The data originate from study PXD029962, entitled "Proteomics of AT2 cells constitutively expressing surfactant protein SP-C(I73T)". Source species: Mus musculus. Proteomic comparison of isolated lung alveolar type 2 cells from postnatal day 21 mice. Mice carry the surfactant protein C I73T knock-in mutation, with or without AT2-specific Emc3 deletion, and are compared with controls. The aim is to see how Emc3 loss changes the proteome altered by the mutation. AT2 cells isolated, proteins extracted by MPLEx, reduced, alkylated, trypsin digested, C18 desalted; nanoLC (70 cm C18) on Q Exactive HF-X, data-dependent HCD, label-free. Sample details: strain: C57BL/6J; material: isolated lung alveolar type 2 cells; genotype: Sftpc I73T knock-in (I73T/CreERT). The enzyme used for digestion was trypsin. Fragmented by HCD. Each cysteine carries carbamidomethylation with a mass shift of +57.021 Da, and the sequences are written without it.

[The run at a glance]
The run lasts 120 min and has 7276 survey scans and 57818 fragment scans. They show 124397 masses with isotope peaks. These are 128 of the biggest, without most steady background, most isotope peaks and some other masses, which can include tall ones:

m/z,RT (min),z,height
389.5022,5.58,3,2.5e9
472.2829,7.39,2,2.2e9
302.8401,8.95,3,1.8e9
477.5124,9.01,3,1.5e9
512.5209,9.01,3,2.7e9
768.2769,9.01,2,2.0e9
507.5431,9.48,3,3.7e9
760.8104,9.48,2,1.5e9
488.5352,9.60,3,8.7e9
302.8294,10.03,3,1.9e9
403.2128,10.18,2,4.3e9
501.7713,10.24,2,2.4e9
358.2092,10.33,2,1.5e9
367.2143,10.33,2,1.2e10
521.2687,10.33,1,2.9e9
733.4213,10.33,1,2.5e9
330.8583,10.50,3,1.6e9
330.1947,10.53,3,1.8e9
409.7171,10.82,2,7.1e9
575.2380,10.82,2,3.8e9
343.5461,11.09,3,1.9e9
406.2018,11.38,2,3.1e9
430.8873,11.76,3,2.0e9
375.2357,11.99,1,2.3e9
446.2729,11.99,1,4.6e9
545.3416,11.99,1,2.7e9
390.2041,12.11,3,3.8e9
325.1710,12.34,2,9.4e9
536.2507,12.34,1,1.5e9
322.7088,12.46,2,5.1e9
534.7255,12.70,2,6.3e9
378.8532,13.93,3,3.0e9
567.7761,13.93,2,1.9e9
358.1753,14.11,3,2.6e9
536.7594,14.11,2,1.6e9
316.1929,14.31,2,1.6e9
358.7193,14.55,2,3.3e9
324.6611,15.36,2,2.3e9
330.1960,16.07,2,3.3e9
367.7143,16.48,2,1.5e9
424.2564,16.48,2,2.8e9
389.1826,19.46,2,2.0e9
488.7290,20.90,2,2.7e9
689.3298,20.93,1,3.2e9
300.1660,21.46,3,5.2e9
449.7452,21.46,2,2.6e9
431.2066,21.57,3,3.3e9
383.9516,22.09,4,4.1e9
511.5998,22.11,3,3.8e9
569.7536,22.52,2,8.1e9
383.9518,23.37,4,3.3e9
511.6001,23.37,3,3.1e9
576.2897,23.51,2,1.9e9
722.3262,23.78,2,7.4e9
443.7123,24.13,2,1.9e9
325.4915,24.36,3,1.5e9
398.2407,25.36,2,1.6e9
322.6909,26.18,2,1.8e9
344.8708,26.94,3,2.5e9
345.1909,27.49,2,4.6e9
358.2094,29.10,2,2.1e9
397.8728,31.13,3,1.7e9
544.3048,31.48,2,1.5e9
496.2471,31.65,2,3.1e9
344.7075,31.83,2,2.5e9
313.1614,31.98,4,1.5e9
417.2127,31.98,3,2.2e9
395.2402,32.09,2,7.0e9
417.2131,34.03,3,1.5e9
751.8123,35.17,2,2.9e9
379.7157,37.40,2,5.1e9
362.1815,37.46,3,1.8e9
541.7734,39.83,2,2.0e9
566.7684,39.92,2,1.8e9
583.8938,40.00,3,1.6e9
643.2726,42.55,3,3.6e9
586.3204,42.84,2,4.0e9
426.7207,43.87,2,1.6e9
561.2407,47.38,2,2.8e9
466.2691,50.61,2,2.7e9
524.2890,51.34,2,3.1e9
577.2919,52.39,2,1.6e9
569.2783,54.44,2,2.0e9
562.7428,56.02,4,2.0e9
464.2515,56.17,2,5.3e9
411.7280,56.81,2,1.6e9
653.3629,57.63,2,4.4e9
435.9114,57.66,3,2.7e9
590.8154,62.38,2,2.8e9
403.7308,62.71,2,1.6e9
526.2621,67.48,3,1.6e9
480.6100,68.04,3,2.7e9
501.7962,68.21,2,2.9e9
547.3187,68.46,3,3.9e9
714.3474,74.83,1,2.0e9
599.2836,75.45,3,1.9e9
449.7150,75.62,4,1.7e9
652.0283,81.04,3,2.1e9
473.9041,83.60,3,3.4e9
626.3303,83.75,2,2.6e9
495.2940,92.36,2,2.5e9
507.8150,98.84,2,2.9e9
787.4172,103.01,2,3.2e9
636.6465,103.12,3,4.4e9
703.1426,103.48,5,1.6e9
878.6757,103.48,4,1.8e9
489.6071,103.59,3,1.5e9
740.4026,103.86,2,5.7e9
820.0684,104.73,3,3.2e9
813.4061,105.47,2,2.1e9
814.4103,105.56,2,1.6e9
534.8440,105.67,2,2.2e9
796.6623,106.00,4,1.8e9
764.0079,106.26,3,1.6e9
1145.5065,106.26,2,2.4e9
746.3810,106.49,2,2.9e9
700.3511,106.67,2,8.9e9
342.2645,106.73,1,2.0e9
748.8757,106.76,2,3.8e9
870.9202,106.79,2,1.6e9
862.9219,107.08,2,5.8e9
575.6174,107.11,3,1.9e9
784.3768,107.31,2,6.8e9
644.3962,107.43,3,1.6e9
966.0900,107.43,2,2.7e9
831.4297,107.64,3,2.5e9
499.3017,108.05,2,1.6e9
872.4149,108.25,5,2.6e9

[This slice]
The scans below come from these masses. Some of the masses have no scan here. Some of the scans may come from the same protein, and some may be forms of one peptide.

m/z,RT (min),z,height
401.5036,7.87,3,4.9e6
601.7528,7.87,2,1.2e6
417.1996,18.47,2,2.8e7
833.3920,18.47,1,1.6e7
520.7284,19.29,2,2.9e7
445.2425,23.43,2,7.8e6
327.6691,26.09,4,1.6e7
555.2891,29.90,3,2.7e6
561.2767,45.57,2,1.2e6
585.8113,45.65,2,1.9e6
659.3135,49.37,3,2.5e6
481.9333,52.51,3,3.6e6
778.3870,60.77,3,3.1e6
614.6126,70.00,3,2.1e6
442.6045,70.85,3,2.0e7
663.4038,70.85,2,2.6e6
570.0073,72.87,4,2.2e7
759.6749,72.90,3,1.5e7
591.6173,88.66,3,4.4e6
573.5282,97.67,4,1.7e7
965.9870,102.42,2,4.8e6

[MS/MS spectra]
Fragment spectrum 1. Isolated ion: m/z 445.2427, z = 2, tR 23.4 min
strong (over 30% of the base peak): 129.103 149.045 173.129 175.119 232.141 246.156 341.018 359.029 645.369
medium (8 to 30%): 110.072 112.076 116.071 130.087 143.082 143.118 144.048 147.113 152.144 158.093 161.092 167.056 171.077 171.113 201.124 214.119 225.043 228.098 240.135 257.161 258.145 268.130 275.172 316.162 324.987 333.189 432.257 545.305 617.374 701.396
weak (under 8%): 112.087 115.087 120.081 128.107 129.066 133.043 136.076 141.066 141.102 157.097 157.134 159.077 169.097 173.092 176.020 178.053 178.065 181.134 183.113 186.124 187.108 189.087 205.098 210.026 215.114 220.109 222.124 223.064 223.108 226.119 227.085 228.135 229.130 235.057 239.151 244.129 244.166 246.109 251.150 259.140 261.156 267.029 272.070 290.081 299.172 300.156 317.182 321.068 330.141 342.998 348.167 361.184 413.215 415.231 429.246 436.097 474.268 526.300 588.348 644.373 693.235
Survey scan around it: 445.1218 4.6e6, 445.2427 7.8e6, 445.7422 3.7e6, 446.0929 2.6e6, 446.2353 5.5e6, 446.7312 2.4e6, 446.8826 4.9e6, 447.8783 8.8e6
Suggested sequence: STGVALDAR
Posterior probability: 99%
Source protein: Golgi-specific brefeldin A-resistance guanine nucleotide exchange factor 1 (Gbf1, Q6DFZ1)
Matched peaks: y1 +R 175.12 | y2 +A 246.16 | y3 +D 361.18 | y4 +L 474.27 | y5 +A 545.31 | y6 +V 644.37 | y7 +G 701.40 | b2 +ST 189.09 | b3 +G 246.11 | y1-NH3 158.09 | y2-NH3 229.13 | b2-H2O 171.08 | b3-H2O 228.10 | a2 161.09 | immonium R-NH3 112.09

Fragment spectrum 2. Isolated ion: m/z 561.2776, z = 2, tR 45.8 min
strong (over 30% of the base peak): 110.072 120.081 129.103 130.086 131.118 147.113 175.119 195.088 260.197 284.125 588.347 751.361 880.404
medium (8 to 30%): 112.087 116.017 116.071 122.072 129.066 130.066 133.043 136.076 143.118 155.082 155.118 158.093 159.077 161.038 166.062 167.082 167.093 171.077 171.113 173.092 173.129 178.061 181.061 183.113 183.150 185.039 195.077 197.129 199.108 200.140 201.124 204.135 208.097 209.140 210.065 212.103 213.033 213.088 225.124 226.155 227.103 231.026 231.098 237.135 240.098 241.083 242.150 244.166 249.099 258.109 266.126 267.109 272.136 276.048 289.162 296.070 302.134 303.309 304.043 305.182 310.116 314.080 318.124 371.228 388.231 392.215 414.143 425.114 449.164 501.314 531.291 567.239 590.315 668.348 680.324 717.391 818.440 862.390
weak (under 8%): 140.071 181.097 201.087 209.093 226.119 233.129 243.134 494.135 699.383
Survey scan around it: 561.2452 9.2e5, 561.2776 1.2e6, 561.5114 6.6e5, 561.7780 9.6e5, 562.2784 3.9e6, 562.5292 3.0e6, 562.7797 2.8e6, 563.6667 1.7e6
Suggested sequence: LQEALTMCR
Posterior probability: 99%
Source protein: Tetratricopeptide repeat protein 7A (Ttc7a, Q8BGB2)
Matched peaks: y1 +R 175.12 | y4 +TMC 567.24 | y4^2 284.13 | y5 +L 680.32 | y6 +A 751.36 | y7 +E 880.40 | b2 +LQ 242.15 | y1-NH3 158.09 | y2-NH3 318.12 | y3-NH3 449.16 | y7-H2O 862.39 | b2-NH3 225.12 | immonium R-NH3 112.09 | immonium C(cam) 133.04

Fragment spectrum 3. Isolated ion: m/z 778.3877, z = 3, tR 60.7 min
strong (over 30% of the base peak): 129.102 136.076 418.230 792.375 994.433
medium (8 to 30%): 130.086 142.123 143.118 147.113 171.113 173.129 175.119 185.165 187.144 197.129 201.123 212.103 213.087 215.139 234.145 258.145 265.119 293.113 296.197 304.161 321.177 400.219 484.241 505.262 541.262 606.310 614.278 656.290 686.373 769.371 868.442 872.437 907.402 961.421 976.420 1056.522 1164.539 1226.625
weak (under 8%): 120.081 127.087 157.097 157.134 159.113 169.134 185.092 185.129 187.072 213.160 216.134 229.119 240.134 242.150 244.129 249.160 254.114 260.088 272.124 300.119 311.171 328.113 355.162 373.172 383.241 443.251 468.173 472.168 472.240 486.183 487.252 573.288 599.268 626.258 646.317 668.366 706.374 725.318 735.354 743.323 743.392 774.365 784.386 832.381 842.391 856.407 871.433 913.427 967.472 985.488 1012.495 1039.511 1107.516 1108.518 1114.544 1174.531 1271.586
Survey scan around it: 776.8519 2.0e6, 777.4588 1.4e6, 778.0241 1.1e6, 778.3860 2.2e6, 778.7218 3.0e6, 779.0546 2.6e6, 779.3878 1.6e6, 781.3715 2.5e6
Suggested sequence: ITVEKDPDSALGISDGETSPSSK
Posterior probability: 99%
Source protein: Cordon-bleu protein-like 1 (Cobll1, Q3UMF0)
Matched peaks: y1 +K 147.11 | y2 +S 234.15 | y3 +S 321.18 | y4 +P 418.23 | y5 +S 505.26 | y6 +T 606.31 | y7 +E 735.35 | y8 +G 792.38 | y9 +D 907.40 | y10 +S 994.43 | y11 +I 1107.52 | y12 +G 1164.54 | b2 +IT 215.14 | b4 +VE 443.25 | b6 +KD 686.37 | b9 +PDS 985.49 | b10 +A 1056.52 | b12 +LG 1226.63 | y1-H2O 129.10 | y1-NH3 130.09 | y2-H2O 216.13 | y4-H2O 400.22 | y5-H2O 487.25 | y5-H2O^2 244.13 | y8-H2O 774.37 | y10-H2O 976.42 | b2-H2O 197.13 | b3-H2O 296.20 | b6-H2O 668.37 | b9-H2O 967.47 | b9-H2O^2 484.24 | a2 187.14 | internal LG-CO 143.12 | internal SP-CO 157.10 | internal AL-CO 157.13 | internal LG 171.11 | internal TV-CO 173.13 | internal SP 185.09 | internal AL 185.13 | internal GE 187.07 | internal TV 201.12 | internal DP 213.09 | internal VE 229.12 | internal EK-H2O 240.13 | internal ALG 242.15 | internal SPS-H2O 254.11 | internal EK 258.15 | internal SDG 260.09 | internal SPS 272.12 | internal PDS 300.12 | internal DPD 328.11 | internal EKD-H2O 355.16 | internal EKD 373.17 | internal VEKD 472.24 | internal PDSALG 541.26 | y11 M+1 1108.52

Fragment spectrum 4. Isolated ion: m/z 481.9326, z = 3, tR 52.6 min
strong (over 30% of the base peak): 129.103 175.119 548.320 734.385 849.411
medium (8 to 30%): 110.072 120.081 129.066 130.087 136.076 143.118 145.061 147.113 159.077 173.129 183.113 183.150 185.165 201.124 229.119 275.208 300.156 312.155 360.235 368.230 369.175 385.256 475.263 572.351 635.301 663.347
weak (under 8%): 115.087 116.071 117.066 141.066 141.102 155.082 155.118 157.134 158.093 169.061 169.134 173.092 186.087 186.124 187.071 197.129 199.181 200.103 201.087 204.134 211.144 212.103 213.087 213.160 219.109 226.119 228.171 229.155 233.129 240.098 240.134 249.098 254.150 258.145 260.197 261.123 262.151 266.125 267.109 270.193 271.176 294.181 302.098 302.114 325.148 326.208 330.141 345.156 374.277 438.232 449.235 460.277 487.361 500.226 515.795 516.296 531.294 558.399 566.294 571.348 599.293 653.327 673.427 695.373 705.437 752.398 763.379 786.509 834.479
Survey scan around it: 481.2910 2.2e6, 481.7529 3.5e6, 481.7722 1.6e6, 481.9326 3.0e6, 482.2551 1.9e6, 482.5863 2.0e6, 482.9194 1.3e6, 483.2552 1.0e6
Suggested sequence: SGGQAEQLDALVKK
Posterior probability: 90%
Source protein: Glutaredoxin-related protein 5, mitochondrial (Glrx5, Q80Y14)
Matched peaks: y1 +K 147.11 | y2 +K 275.21 | y3 +V 374.28 | y4 +L 487.36 | y5 +A 558.40 | y6 +D 673.43 | y7 +L 786.51 | b2 +SG 145.06 | b4 +GQ 330.14 | y1-H2O 129.10 | y1-NH3 130.09 | a2 117.07

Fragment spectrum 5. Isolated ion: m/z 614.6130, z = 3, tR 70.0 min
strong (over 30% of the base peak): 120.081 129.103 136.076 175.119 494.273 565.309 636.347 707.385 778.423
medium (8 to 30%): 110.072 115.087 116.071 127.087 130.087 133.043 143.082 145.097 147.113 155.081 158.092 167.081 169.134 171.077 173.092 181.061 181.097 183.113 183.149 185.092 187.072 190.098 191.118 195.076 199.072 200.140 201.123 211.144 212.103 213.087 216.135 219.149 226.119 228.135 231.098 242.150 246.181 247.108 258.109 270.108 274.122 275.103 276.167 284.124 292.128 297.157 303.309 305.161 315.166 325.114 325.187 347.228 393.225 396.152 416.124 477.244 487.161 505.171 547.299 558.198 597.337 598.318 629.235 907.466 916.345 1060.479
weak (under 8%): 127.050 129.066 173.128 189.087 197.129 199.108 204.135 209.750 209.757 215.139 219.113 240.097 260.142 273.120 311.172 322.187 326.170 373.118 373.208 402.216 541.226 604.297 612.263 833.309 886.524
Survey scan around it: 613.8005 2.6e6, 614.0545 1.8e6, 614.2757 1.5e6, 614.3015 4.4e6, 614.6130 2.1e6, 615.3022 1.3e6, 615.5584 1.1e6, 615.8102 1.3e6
Suggested sequence: ESGCAAAGETEAAAATAFR via the M+1 peak
Posterior probability: 99%
Source protein: Protein FAM177A1 (Fam177a1, Q8BR63)
Matched peaks: y1 +R 175.12 | y2 +F 322.19 | y3 +A 393.23 | y4 +T 494.27 | y5 +A 565.31 | y6 +A 636.35 | y7 +A 707.39 | y8 +A 778.42 | y9 +E 907.47 | b5 505.17 | b9 833.31 | y1-NH3 158.09 | y2-NH3 305.16 | y4-NH3 477.24 | y5-H2O 547.30 | b2-H2O 199.07 | b4-H2O 416.12 | b5-H2O 487.16 | b6-H2O 558.20 | b7-H2O 629.24 | b10-H2O 916.35 | a2 189.09 | internal AGE-H2O 240.10 | internal AGE 258.11 | internal AAAT 315.17 | immonium F 120.08 | immonium C(cam) 133.04

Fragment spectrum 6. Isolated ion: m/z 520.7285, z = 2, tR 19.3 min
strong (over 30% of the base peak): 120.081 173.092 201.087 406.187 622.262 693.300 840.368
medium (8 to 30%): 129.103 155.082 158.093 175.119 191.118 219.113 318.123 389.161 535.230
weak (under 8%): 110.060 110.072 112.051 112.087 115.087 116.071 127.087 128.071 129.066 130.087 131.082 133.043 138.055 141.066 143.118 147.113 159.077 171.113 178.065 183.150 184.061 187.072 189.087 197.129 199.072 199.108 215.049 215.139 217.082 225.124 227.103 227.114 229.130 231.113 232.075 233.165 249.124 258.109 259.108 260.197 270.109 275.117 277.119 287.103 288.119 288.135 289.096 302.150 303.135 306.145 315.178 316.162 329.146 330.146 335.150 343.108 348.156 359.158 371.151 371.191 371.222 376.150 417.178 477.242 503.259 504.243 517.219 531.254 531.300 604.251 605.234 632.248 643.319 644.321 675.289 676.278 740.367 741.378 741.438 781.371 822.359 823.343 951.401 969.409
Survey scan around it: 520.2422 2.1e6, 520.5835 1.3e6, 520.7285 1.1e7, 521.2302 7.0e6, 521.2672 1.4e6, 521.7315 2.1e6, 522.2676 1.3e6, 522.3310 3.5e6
Suggested sequence: AEFASEACR
Posterior probability: 99%
Source protein: Selenoprotein F (Selenof, Q9ERR7)
Matched peaks: y1 +R 175.12 | y2 +C 335.15 | y3 +A 406.19 | y4 +E 535.23 | y5 +S 622.26 | y6 +A 693.30 | y7 +F 840.37 | y8 +E 969.41 | b2 +AE 201.09 | b3 +F 348.16 | y1-NH3 158.09 | y2-NH3 318.12 | y3-NH3 389.16 | y4-H2O 517.22 | y5-H2O 604.25 | y5-NH3 605.23 | y6-H2O 675.29 | y6-NH3 676.28 | y7-H2O 822.36 | y7-NH3 823.34 | y8-H2O 951.40 | b3-H2O 330.15 | a2 173.09 | internal AS-CO 131.08 | internal AS-H2O 141.07 | internal AS 159.08 | internal SE-CO 189.09 | internal FA-CO 191.12 | internal SE-H2O 199.07 | internal SE 217.08 | internal FA 219.11 | internal AC 232.08 | internal EF-CO 249.12 | internal EF-H2O 259.11 | internal ASE-H2O 270.11 | internal EF 277.12 | internal ASE 288.12 | internal FAS-H2O 288.14 | internal FAS 306.15 | internal ASEA 359.16 | immonium R-NH3 112.09 | immonium F 120.08 | immonium C(cam) 133.04

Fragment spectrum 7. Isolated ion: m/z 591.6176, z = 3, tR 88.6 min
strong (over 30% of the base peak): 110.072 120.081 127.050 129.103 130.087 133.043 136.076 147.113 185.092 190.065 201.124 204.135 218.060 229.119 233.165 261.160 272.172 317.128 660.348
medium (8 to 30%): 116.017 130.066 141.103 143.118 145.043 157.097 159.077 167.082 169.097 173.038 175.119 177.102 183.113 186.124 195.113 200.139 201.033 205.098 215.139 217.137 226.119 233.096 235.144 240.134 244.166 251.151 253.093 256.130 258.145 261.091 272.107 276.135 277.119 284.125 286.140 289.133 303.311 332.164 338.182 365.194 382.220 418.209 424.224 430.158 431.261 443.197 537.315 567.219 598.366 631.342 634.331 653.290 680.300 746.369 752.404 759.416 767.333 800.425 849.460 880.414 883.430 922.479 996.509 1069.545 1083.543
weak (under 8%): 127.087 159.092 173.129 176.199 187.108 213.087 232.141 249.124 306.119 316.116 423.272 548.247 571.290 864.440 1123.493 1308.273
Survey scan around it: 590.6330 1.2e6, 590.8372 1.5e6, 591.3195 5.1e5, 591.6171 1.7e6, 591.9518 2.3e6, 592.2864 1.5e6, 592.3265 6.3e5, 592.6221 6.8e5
Suggested sequence: CGVEMLSLHDAENIGK
Posterior probability: 99%
Source protein: Long-chain-fatty-acid--CoA ligase 5 (Acsl5, Q8JZR0)
Matched peaks: y1 +K 147.11 | y2 +G 204.14 | y4 +NI 431.26 | y6 +AE 631.34 | y7 +D 746.37 | y8 +H 883.43 | y9 +L 996.51 | y10 +S 1083.54 | b2 +CG 218.06 | b3 +V 317.13 | y1-H2O 129.10 | y1-NH3 130.09 | y2-H2O 186.12 | y2-NH3 187.11 | a1 133.04 | a2 190.07 | a3 289.13 | internal GVE 286.14 | internal DAE 316.12 | internal MLS 332.16 | internal SLH 338.18 | internal DAEN 430.16 | immonium H 110.07

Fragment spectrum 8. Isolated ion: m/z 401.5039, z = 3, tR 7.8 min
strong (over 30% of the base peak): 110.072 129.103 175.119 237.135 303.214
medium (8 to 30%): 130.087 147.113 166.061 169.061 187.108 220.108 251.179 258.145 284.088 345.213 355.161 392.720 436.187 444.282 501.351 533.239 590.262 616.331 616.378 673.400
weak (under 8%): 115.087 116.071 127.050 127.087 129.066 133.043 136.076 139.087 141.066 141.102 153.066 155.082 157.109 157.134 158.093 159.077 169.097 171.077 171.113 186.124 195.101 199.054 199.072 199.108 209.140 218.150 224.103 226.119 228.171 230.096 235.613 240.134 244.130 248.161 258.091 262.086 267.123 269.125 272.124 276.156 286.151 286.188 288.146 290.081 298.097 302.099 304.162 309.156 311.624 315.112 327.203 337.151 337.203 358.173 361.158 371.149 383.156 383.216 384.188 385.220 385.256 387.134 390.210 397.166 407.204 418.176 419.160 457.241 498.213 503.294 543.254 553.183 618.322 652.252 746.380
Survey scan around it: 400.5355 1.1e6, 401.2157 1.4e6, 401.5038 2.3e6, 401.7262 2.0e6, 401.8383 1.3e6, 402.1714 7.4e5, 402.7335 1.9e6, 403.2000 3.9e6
Suggested sequence: VHCTDGPCEK
Posterior probability: 99%
Source protein: Zinc transporter ZIP4 (Slc39a4, Q78IQ7)
Matched peaks: y1 +K 147.11 | y2 +E 276.16 | y3 +C 436.19 | y4 +P 533.24 | y4^2 267.12 | y5 +G 590.26 | b2 +VH 237.14 | b3 +C 397.17 | b4 +T 498.21 | y1-H2O 129.10 | y1-NH3 130.09 | y2-H2O 258.15 | y3-H2O 418.18 | y3-NH3 419.16 | b6-H2O 652.25 | a2 209.14 | internal GPC 315.11 | internal PCE 387.13 | immonium H 110.07 | immonium C(cam) 133.04

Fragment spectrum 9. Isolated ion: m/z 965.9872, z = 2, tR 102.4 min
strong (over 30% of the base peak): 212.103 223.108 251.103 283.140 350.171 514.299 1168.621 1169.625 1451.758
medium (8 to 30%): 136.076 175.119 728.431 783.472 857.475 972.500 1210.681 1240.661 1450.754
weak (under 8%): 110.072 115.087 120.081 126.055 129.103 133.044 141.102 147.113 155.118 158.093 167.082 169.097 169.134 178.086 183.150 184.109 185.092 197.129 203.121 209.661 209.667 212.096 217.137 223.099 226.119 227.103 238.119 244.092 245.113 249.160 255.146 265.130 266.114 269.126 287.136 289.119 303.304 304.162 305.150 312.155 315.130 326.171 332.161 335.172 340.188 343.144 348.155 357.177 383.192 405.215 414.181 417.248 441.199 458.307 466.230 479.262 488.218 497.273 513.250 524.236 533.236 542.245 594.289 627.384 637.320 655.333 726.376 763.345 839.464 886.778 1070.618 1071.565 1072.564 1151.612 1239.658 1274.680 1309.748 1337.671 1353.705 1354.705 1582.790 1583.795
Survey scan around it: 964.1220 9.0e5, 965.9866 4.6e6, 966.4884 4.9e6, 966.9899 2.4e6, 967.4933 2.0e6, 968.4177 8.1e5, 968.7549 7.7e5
Suggested sequence: SYVMPNAPVDETIPLER
Posterior probability: 99%
Source protein: Endonuclease G, mitochondrial (Endog, O08600)
Matched peaks: y1 +R 175.12 | y2 +E 304.16 | y3 +L 417.25 | y4 +P 514.30 | y5 +I 627.38 | y6 +T 728.43 | y7 +E 857.48 | y8 +D 972.50 | y9 +V 1071.57 | y10 +P 1168.62 | y11 +A 1239.66 | y12 +N 1353.71 | y13 +P 1450.75 | b2 +SY 251.10 | b3 +V 350.17 | b7 763.35 | y1-NH3 158.09 | y2-NH3 287.14 | y4-NH3 497.27 | y7-H2O 839.46 | b3-H2O 332.16 | a2 223.11 | internal AP-CO 141.10 | internal AP 169.10 | internal PV-CO 169.13 | internal PN-CO 184.11 | internal PV 197.13 | internal PN 212.10 | internal PNA 283.14 | internal PVD 312.16 | internal PLE 340.19 | internal MPN 343.14 | internal APVD 383.19 | internal MPNA 414.18 | internal PVDE 441.20 | internal PNAPV 479.26 | internal PVDET 542.25 | internal PNAPVD 594.29 | internal PVDETI 655.33 | immonium Y 136.08 | y10 M+1 1169.63

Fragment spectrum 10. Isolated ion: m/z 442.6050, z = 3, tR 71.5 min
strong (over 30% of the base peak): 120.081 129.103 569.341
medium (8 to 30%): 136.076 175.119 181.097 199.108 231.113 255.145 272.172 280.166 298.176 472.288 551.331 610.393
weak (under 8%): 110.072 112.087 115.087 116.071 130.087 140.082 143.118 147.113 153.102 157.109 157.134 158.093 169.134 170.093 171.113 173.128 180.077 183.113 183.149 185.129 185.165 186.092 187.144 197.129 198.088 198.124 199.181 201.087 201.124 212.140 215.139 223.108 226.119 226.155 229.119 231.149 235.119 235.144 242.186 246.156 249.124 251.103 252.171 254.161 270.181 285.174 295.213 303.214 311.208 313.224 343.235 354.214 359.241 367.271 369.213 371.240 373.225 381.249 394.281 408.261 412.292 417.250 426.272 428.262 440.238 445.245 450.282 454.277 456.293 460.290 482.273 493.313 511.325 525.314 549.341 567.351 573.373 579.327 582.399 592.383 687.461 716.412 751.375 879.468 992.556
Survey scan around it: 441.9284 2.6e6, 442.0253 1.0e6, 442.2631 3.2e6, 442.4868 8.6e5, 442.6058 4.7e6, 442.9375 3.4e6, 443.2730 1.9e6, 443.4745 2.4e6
Suggested sequence: ALKPTVFPTVPR
Posterior probability: 99%
Source protein: Long-chain-fatty-acid--CoA ligase 5 (Acsl5, Q8JZR0)
Matched peaks: y1 +R 175.12 | y2 +P 272.17 | y3 +V 371.24 | y4 +T 472.29 | y5 +P 569.34 | y5^2 285.17 | y6 +F 716.41 | b2 +AL 185.13 | b3 +K 313.22 | b5 +PT 511.33 | b6 +V 610.39 | y1-H2O 157.11 | y1-NH3 158.09 | y2-H2O 254.16 | y2-NH3 255.15 | y3-NH3 354.21 | y4-H2O 454.28 | y5-H2O 551.33 | b3-H2O 295.21 | b4-NH3^2 197.13 | b5-H2O 493.31 | b6-H2O 592.38 | a2 157.13 | a6 582.40 | internal PT-CO 171.11 | internal TV-CO 173.13 | internal PT-H2O 181.10 | internal TV-H2O 183.11 | internal PT 199.11 | internal TV 201.12 | internal KP 226.16 | internal LK 242.19 | internal PTV-H2O 280.17 | internal PTV 298.18 | internal KPTV 426.27 | internal PTVF 445.25 | immonium R-NH3 112.09 | immonium F 120.08

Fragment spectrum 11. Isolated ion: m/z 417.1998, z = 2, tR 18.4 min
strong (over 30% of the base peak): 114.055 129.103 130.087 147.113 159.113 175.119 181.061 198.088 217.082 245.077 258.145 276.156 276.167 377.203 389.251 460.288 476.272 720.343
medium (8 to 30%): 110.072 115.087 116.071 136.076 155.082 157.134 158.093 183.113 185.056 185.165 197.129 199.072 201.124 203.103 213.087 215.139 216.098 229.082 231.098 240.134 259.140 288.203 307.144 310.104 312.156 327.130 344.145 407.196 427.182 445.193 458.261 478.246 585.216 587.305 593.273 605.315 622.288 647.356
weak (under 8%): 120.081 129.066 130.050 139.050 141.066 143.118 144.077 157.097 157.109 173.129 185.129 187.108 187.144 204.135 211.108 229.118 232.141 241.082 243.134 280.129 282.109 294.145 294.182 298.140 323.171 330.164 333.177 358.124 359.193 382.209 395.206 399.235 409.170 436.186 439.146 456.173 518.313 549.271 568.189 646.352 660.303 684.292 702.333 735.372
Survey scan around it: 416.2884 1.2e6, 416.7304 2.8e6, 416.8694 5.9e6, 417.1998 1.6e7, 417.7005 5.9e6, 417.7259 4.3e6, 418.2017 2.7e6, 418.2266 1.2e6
Suggested sequence: (ac)-ADEVTEK
Posterior probability: 99%
Source protein: Caveolin-1 (Cav1, P49817)
Matched peaks: y1 +K 147.11 | y2 +E 276.16 | y3 +T 377.20 | y4 +V 476.27 | y5 +E 605.32 | y6 +D 720.34 | b1 +(ac)-A 114.06 | b2 +D 229.08 | b3 +E 358.12 | y1-H2O 129.10 | y1-NH3 130.09 | y2-H2O 258.15 | y3-H2O 359.19 | y4-H2O 458.26 | y5-H2O 587.31 | y6-H2O 702.33 | internal EVT-H2O 312.16 | internal EVT 330.16 | internal DEV 344.15 | internal DEVT 445.19

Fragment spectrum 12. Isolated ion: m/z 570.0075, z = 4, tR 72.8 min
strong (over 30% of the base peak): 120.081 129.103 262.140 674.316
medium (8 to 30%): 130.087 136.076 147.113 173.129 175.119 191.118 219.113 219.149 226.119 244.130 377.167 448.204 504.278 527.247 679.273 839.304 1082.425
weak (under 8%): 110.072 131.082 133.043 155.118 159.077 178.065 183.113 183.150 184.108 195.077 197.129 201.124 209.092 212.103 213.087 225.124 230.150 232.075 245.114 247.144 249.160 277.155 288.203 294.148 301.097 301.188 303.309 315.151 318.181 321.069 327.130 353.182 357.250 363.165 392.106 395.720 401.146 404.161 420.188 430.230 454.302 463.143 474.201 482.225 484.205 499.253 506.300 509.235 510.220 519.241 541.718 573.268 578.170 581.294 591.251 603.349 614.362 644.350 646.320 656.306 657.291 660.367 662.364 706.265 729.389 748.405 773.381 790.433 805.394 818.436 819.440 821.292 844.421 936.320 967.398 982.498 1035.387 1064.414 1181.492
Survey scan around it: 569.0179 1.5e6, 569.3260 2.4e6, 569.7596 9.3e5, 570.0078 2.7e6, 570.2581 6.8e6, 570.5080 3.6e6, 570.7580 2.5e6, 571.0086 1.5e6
Suggested sequence: EHQNMHAGKLYKCQECDK via the M+1 peak
Posterior probability: 90%
Matched peaks: y1 +K 147.11 | y2 +D 262.14 | y5 +QEC 679.27 | y6 +C 839.30 | y7 +K 967.40 | y7^2 484.21 | y1-H2O 129.10 | y1-NH3 130.09 | y2-H2O 244.13 | y2-NH3 245.11 | y3-H2O 404.16 | y6-H2O 821.29 | immonium H 110.07 | immonium C(cam) 133.04 | immonium Y 136.08

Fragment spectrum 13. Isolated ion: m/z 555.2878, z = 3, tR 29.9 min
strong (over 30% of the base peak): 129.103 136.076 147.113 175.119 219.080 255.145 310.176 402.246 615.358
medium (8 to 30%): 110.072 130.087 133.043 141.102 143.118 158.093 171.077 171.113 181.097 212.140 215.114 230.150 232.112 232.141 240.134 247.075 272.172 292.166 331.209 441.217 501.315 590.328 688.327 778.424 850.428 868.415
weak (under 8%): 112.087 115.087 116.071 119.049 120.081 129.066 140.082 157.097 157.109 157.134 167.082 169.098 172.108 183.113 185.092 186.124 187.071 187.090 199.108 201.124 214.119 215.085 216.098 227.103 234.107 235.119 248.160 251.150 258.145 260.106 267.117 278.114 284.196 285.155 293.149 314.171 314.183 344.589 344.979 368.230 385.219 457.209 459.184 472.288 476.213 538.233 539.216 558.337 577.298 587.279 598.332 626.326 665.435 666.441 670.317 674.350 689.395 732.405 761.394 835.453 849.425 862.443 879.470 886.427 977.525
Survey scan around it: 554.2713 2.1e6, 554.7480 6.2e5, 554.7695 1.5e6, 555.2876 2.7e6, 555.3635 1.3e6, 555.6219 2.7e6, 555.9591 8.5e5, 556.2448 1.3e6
Suggested sequence: TKSQGGEPTYNVAVGR
Posterior probability: 98%
Source protein: Profilin-2 (Pfn2, Q9JJV2)
Matched peaks: y1 +R 175.12 | y2 +G 232.14 | y3 +V 331.21 | y4 +A 402.25 | y5 +V 501.32 | y6 +N 615.36 | y7 +Y 778.42 | y8 +T 879.47 | b2 +TK 230.15 | b7 688.33 | b9 +PT 886.43 | y1-H2O 157.11 | y1-NH3 158.09 | y2-NH3 215.11 | y3-NH3 314.18 | y4-NH3 385.22 | y6-NH3 598.33 | y7-NH3 761.39 | y8-NH3 862.44 | b2-H2O 212.14 | b4-H2O^2 214.12 | b7-H2O 670.32 | b9-H2O 868.42 | internal NVA 285.16 | internal PTYN 476.21 | immonium R-NH3 112.09 | immonium Y 136.08

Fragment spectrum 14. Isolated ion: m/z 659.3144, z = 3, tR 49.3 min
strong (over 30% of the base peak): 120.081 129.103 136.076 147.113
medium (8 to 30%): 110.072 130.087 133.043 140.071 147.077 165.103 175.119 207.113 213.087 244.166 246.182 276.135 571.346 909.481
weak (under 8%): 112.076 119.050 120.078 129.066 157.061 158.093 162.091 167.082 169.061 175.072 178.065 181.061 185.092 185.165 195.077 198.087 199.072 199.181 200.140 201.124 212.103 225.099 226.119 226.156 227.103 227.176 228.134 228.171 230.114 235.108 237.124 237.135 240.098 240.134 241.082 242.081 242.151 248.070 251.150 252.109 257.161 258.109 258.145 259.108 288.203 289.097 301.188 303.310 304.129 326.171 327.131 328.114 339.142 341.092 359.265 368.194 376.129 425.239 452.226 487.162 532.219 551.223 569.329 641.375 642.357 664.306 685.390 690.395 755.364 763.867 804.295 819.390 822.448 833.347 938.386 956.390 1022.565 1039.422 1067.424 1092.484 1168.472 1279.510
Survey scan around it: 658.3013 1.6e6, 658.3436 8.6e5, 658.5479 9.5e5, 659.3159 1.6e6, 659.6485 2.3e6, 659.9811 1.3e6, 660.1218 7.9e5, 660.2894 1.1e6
Suggested sequence: SSFQESCQISHNPDIVK
Posterior probability: 99%
Source protein: a variant or close relative of Cordon-bleu protein-like 1 (Cobll1, Q3UMF0)
Matched peaks: y1 +K 147.11 | y2 +V 246.18 | y3 +I 359.27 | y5 +PD 571.35 | y6 +N 685.39 | y7 +H 822.45 | y8 +S 909.48 | y9 +I 1022.57 | y13^2 763.87 | b2 +SS 175.07 | y1-H2O 129.10 | y1-NH3 130.09 | y2-H2O 228.17 | y14-NH3^2 819.39 | b2-H2O 157.06 | b3-H2O 304.13 | a2 147.08 | internal PDI 326.17 | internal NPD 327.13 | internal SHN 339.14 | internal SCQ 376.13 | internal PDIV 425.24 | internal ISHN 452.23 | immonium H 110.07 | immonium F 120.08 | immonium C(cam) 133.04

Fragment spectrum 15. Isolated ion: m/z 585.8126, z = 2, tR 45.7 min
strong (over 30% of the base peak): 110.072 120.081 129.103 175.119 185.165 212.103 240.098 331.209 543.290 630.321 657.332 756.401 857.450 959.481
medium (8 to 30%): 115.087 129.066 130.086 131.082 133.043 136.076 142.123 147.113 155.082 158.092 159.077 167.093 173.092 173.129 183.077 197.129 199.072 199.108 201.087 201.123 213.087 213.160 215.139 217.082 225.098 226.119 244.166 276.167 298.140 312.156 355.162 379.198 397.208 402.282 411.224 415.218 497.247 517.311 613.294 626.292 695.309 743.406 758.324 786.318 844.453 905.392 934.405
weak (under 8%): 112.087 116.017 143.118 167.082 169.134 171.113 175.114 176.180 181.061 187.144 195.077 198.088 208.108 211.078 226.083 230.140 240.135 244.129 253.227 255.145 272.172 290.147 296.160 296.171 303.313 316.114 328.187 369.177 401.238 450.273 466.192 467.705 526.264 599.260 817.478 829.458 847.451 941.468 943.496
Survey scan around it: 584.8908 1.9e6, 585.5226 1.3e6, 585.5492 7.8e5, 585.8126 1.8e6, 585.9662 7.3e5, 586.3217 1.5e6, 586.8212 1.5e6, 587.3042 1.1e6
Suggested sequence: EALTVNPDGVR
Posterior probability: 99%
Source protein: Tetratricopeptide repeat protein 7A (Ttc7a, Q8BGB2)
Matched peaks: y1 +R 175.12 | y3 +GV 331.21 | y5 +PD 543.29 | y6 +N 657.33 | y7 +V 756.40 | y8 +T 857.45 | b2 +EA 201.09 | b4 +LT 415.22 | y1-NH3 158.09 | y5-NH3 526.26 | b2-H2O 183.08 | b3-H2O 296.16 | b4-H2O 397.21 | a2 173.09 | internal PDGV 369.18 | immonium R-NH3 112.09

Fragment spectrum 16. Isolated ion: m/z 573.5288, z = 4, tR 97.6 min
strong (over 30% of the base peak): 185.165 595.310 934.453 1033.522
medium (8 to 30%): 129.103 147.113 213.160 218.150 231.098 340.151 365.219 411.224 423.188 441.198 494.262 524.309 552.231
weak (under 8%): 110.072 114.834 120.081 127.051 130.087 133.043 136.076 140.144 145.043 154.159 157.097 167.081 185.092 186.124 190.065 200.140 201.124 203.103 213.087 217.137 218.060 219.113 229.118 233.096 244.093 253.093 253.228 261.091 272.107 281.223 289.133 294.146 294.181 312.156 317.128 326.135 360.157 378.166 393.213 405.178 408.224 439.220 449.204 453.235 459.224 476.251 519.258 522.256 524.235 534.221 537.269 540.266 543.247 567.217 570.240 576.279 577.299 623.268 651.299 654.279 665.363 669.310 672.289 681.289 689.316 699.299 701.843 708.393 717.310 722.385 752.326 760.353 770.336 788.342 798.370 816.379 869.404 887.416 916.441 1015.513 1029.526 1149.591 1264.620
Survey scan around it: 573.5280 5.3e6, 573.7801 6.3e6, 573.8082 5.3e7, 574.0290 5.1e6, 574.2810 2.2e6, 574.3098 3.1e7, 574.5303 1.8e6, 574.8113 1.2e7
Relative to scan 7, this peptide measures about 518.26 Da heavier. Shared peaks include scan 7's b2, b3 and y1. Shifted by that mass: scan 7's y2 to 722.39 (y6 here), y6 to 1149.59 (y10 here), y7 to 1264.62 (y11 here).
Suggested sequence: CGVEMLSLHDAENIGKENFK
Posterior probability: 90%
Source protein: Long-chain-fatty-acid--CoA ligase 5 (Acsl5, Q8JZR0)
Matched peaks: y1 +K 147.11 | y2 +F 294.18 | y3 +N 408.22 | y4 +E 537.27 | y5 +K 665.36 | y6 +G 722.39 | y10 1149.59 | y11 +D 1264.62 | b2 +CG 218.06 | b3 +V 317.13 | y1-H2O 129.10 | y1-NH3 130.09 | y4-H2O 519.26 | b6-H2O 672.29 | b16-NH3^2 869.40 | a1 133.04 | a2 190.07 | a3 289.13 | immonium H 110.07 | immonium F 120.08

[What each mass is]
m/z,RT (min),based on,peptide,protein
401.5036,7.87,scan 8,VHCTDGPCEK,Slc39a4
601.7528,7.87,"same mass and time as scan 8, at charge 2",VHCTDGPCEK,Slc39a4
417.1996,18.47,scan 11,(ac)-ADEVTEK,Cav1
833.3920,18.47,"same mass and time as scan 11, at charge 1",(ac)-ADEVTEK,Cav1
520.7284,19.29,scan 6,AEFASEACR,Selenof
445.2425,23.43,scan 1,STGVALDAR,Gbf1
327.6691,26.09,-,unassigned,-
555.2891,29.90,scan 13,TKSQGGEPTYNVAVGR,Pfn2
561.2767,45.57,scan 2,LQEALTMCR,Ttc7a
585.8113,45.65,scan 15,EALTVNPDGVR,Ttc7a
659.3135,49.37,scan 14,SSFQESCQISHNPDIVK,a variant or close relative of Cobll1
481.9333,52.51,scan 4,SGGQAEQLDALVKK,Glrx5
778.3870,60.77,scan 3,ITVEKDPDSALGISDGETSPSSK,Cobll1
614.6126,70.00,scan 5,ESGCAAAGETEAAAATAFR via the M+1 peak,Fam177a1
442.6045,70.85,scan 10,ALKPTVFPTVPR,Acsl5
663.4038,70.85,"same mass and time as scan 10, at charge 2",ALKPTVFPTVPR,Acsl5
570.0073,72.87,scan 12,EHQNMHAGKLYKCQECDK via the M+1 peak,-
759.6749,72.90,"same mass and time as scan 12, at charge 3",EHQNMHAGKLYKCQECDK via the M+1 peak,-
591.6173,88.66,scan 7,CGVEMLSLHDAENIGK,Acsl5
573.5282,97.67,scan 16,CGVEMLSLHDAENIGKENFK,Acsl5
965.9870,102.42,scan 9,SYVMPNAPVDETIPLER,Endog

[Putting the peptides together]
- Scans 2 and 15: 2 peptides of Tetratricopeptide repeat protein 7A (Ttc7a, Q8BGB2). These scans cover residues 556-564 and 770-780 of its 858 residues.
- Scans 3 and 14: 2 peptides of Cordon-bleu protein-like 1 (Cobll1, Q3UMF0) or of its close relatives.
- Scans 7, 10 and 16: 3 peptides of Long-chain-fatty-acid--CoA ligase 5 (Acsl5, Q8JZR0). These scans cover residues 226-245 and 342-353 of its 683 residues.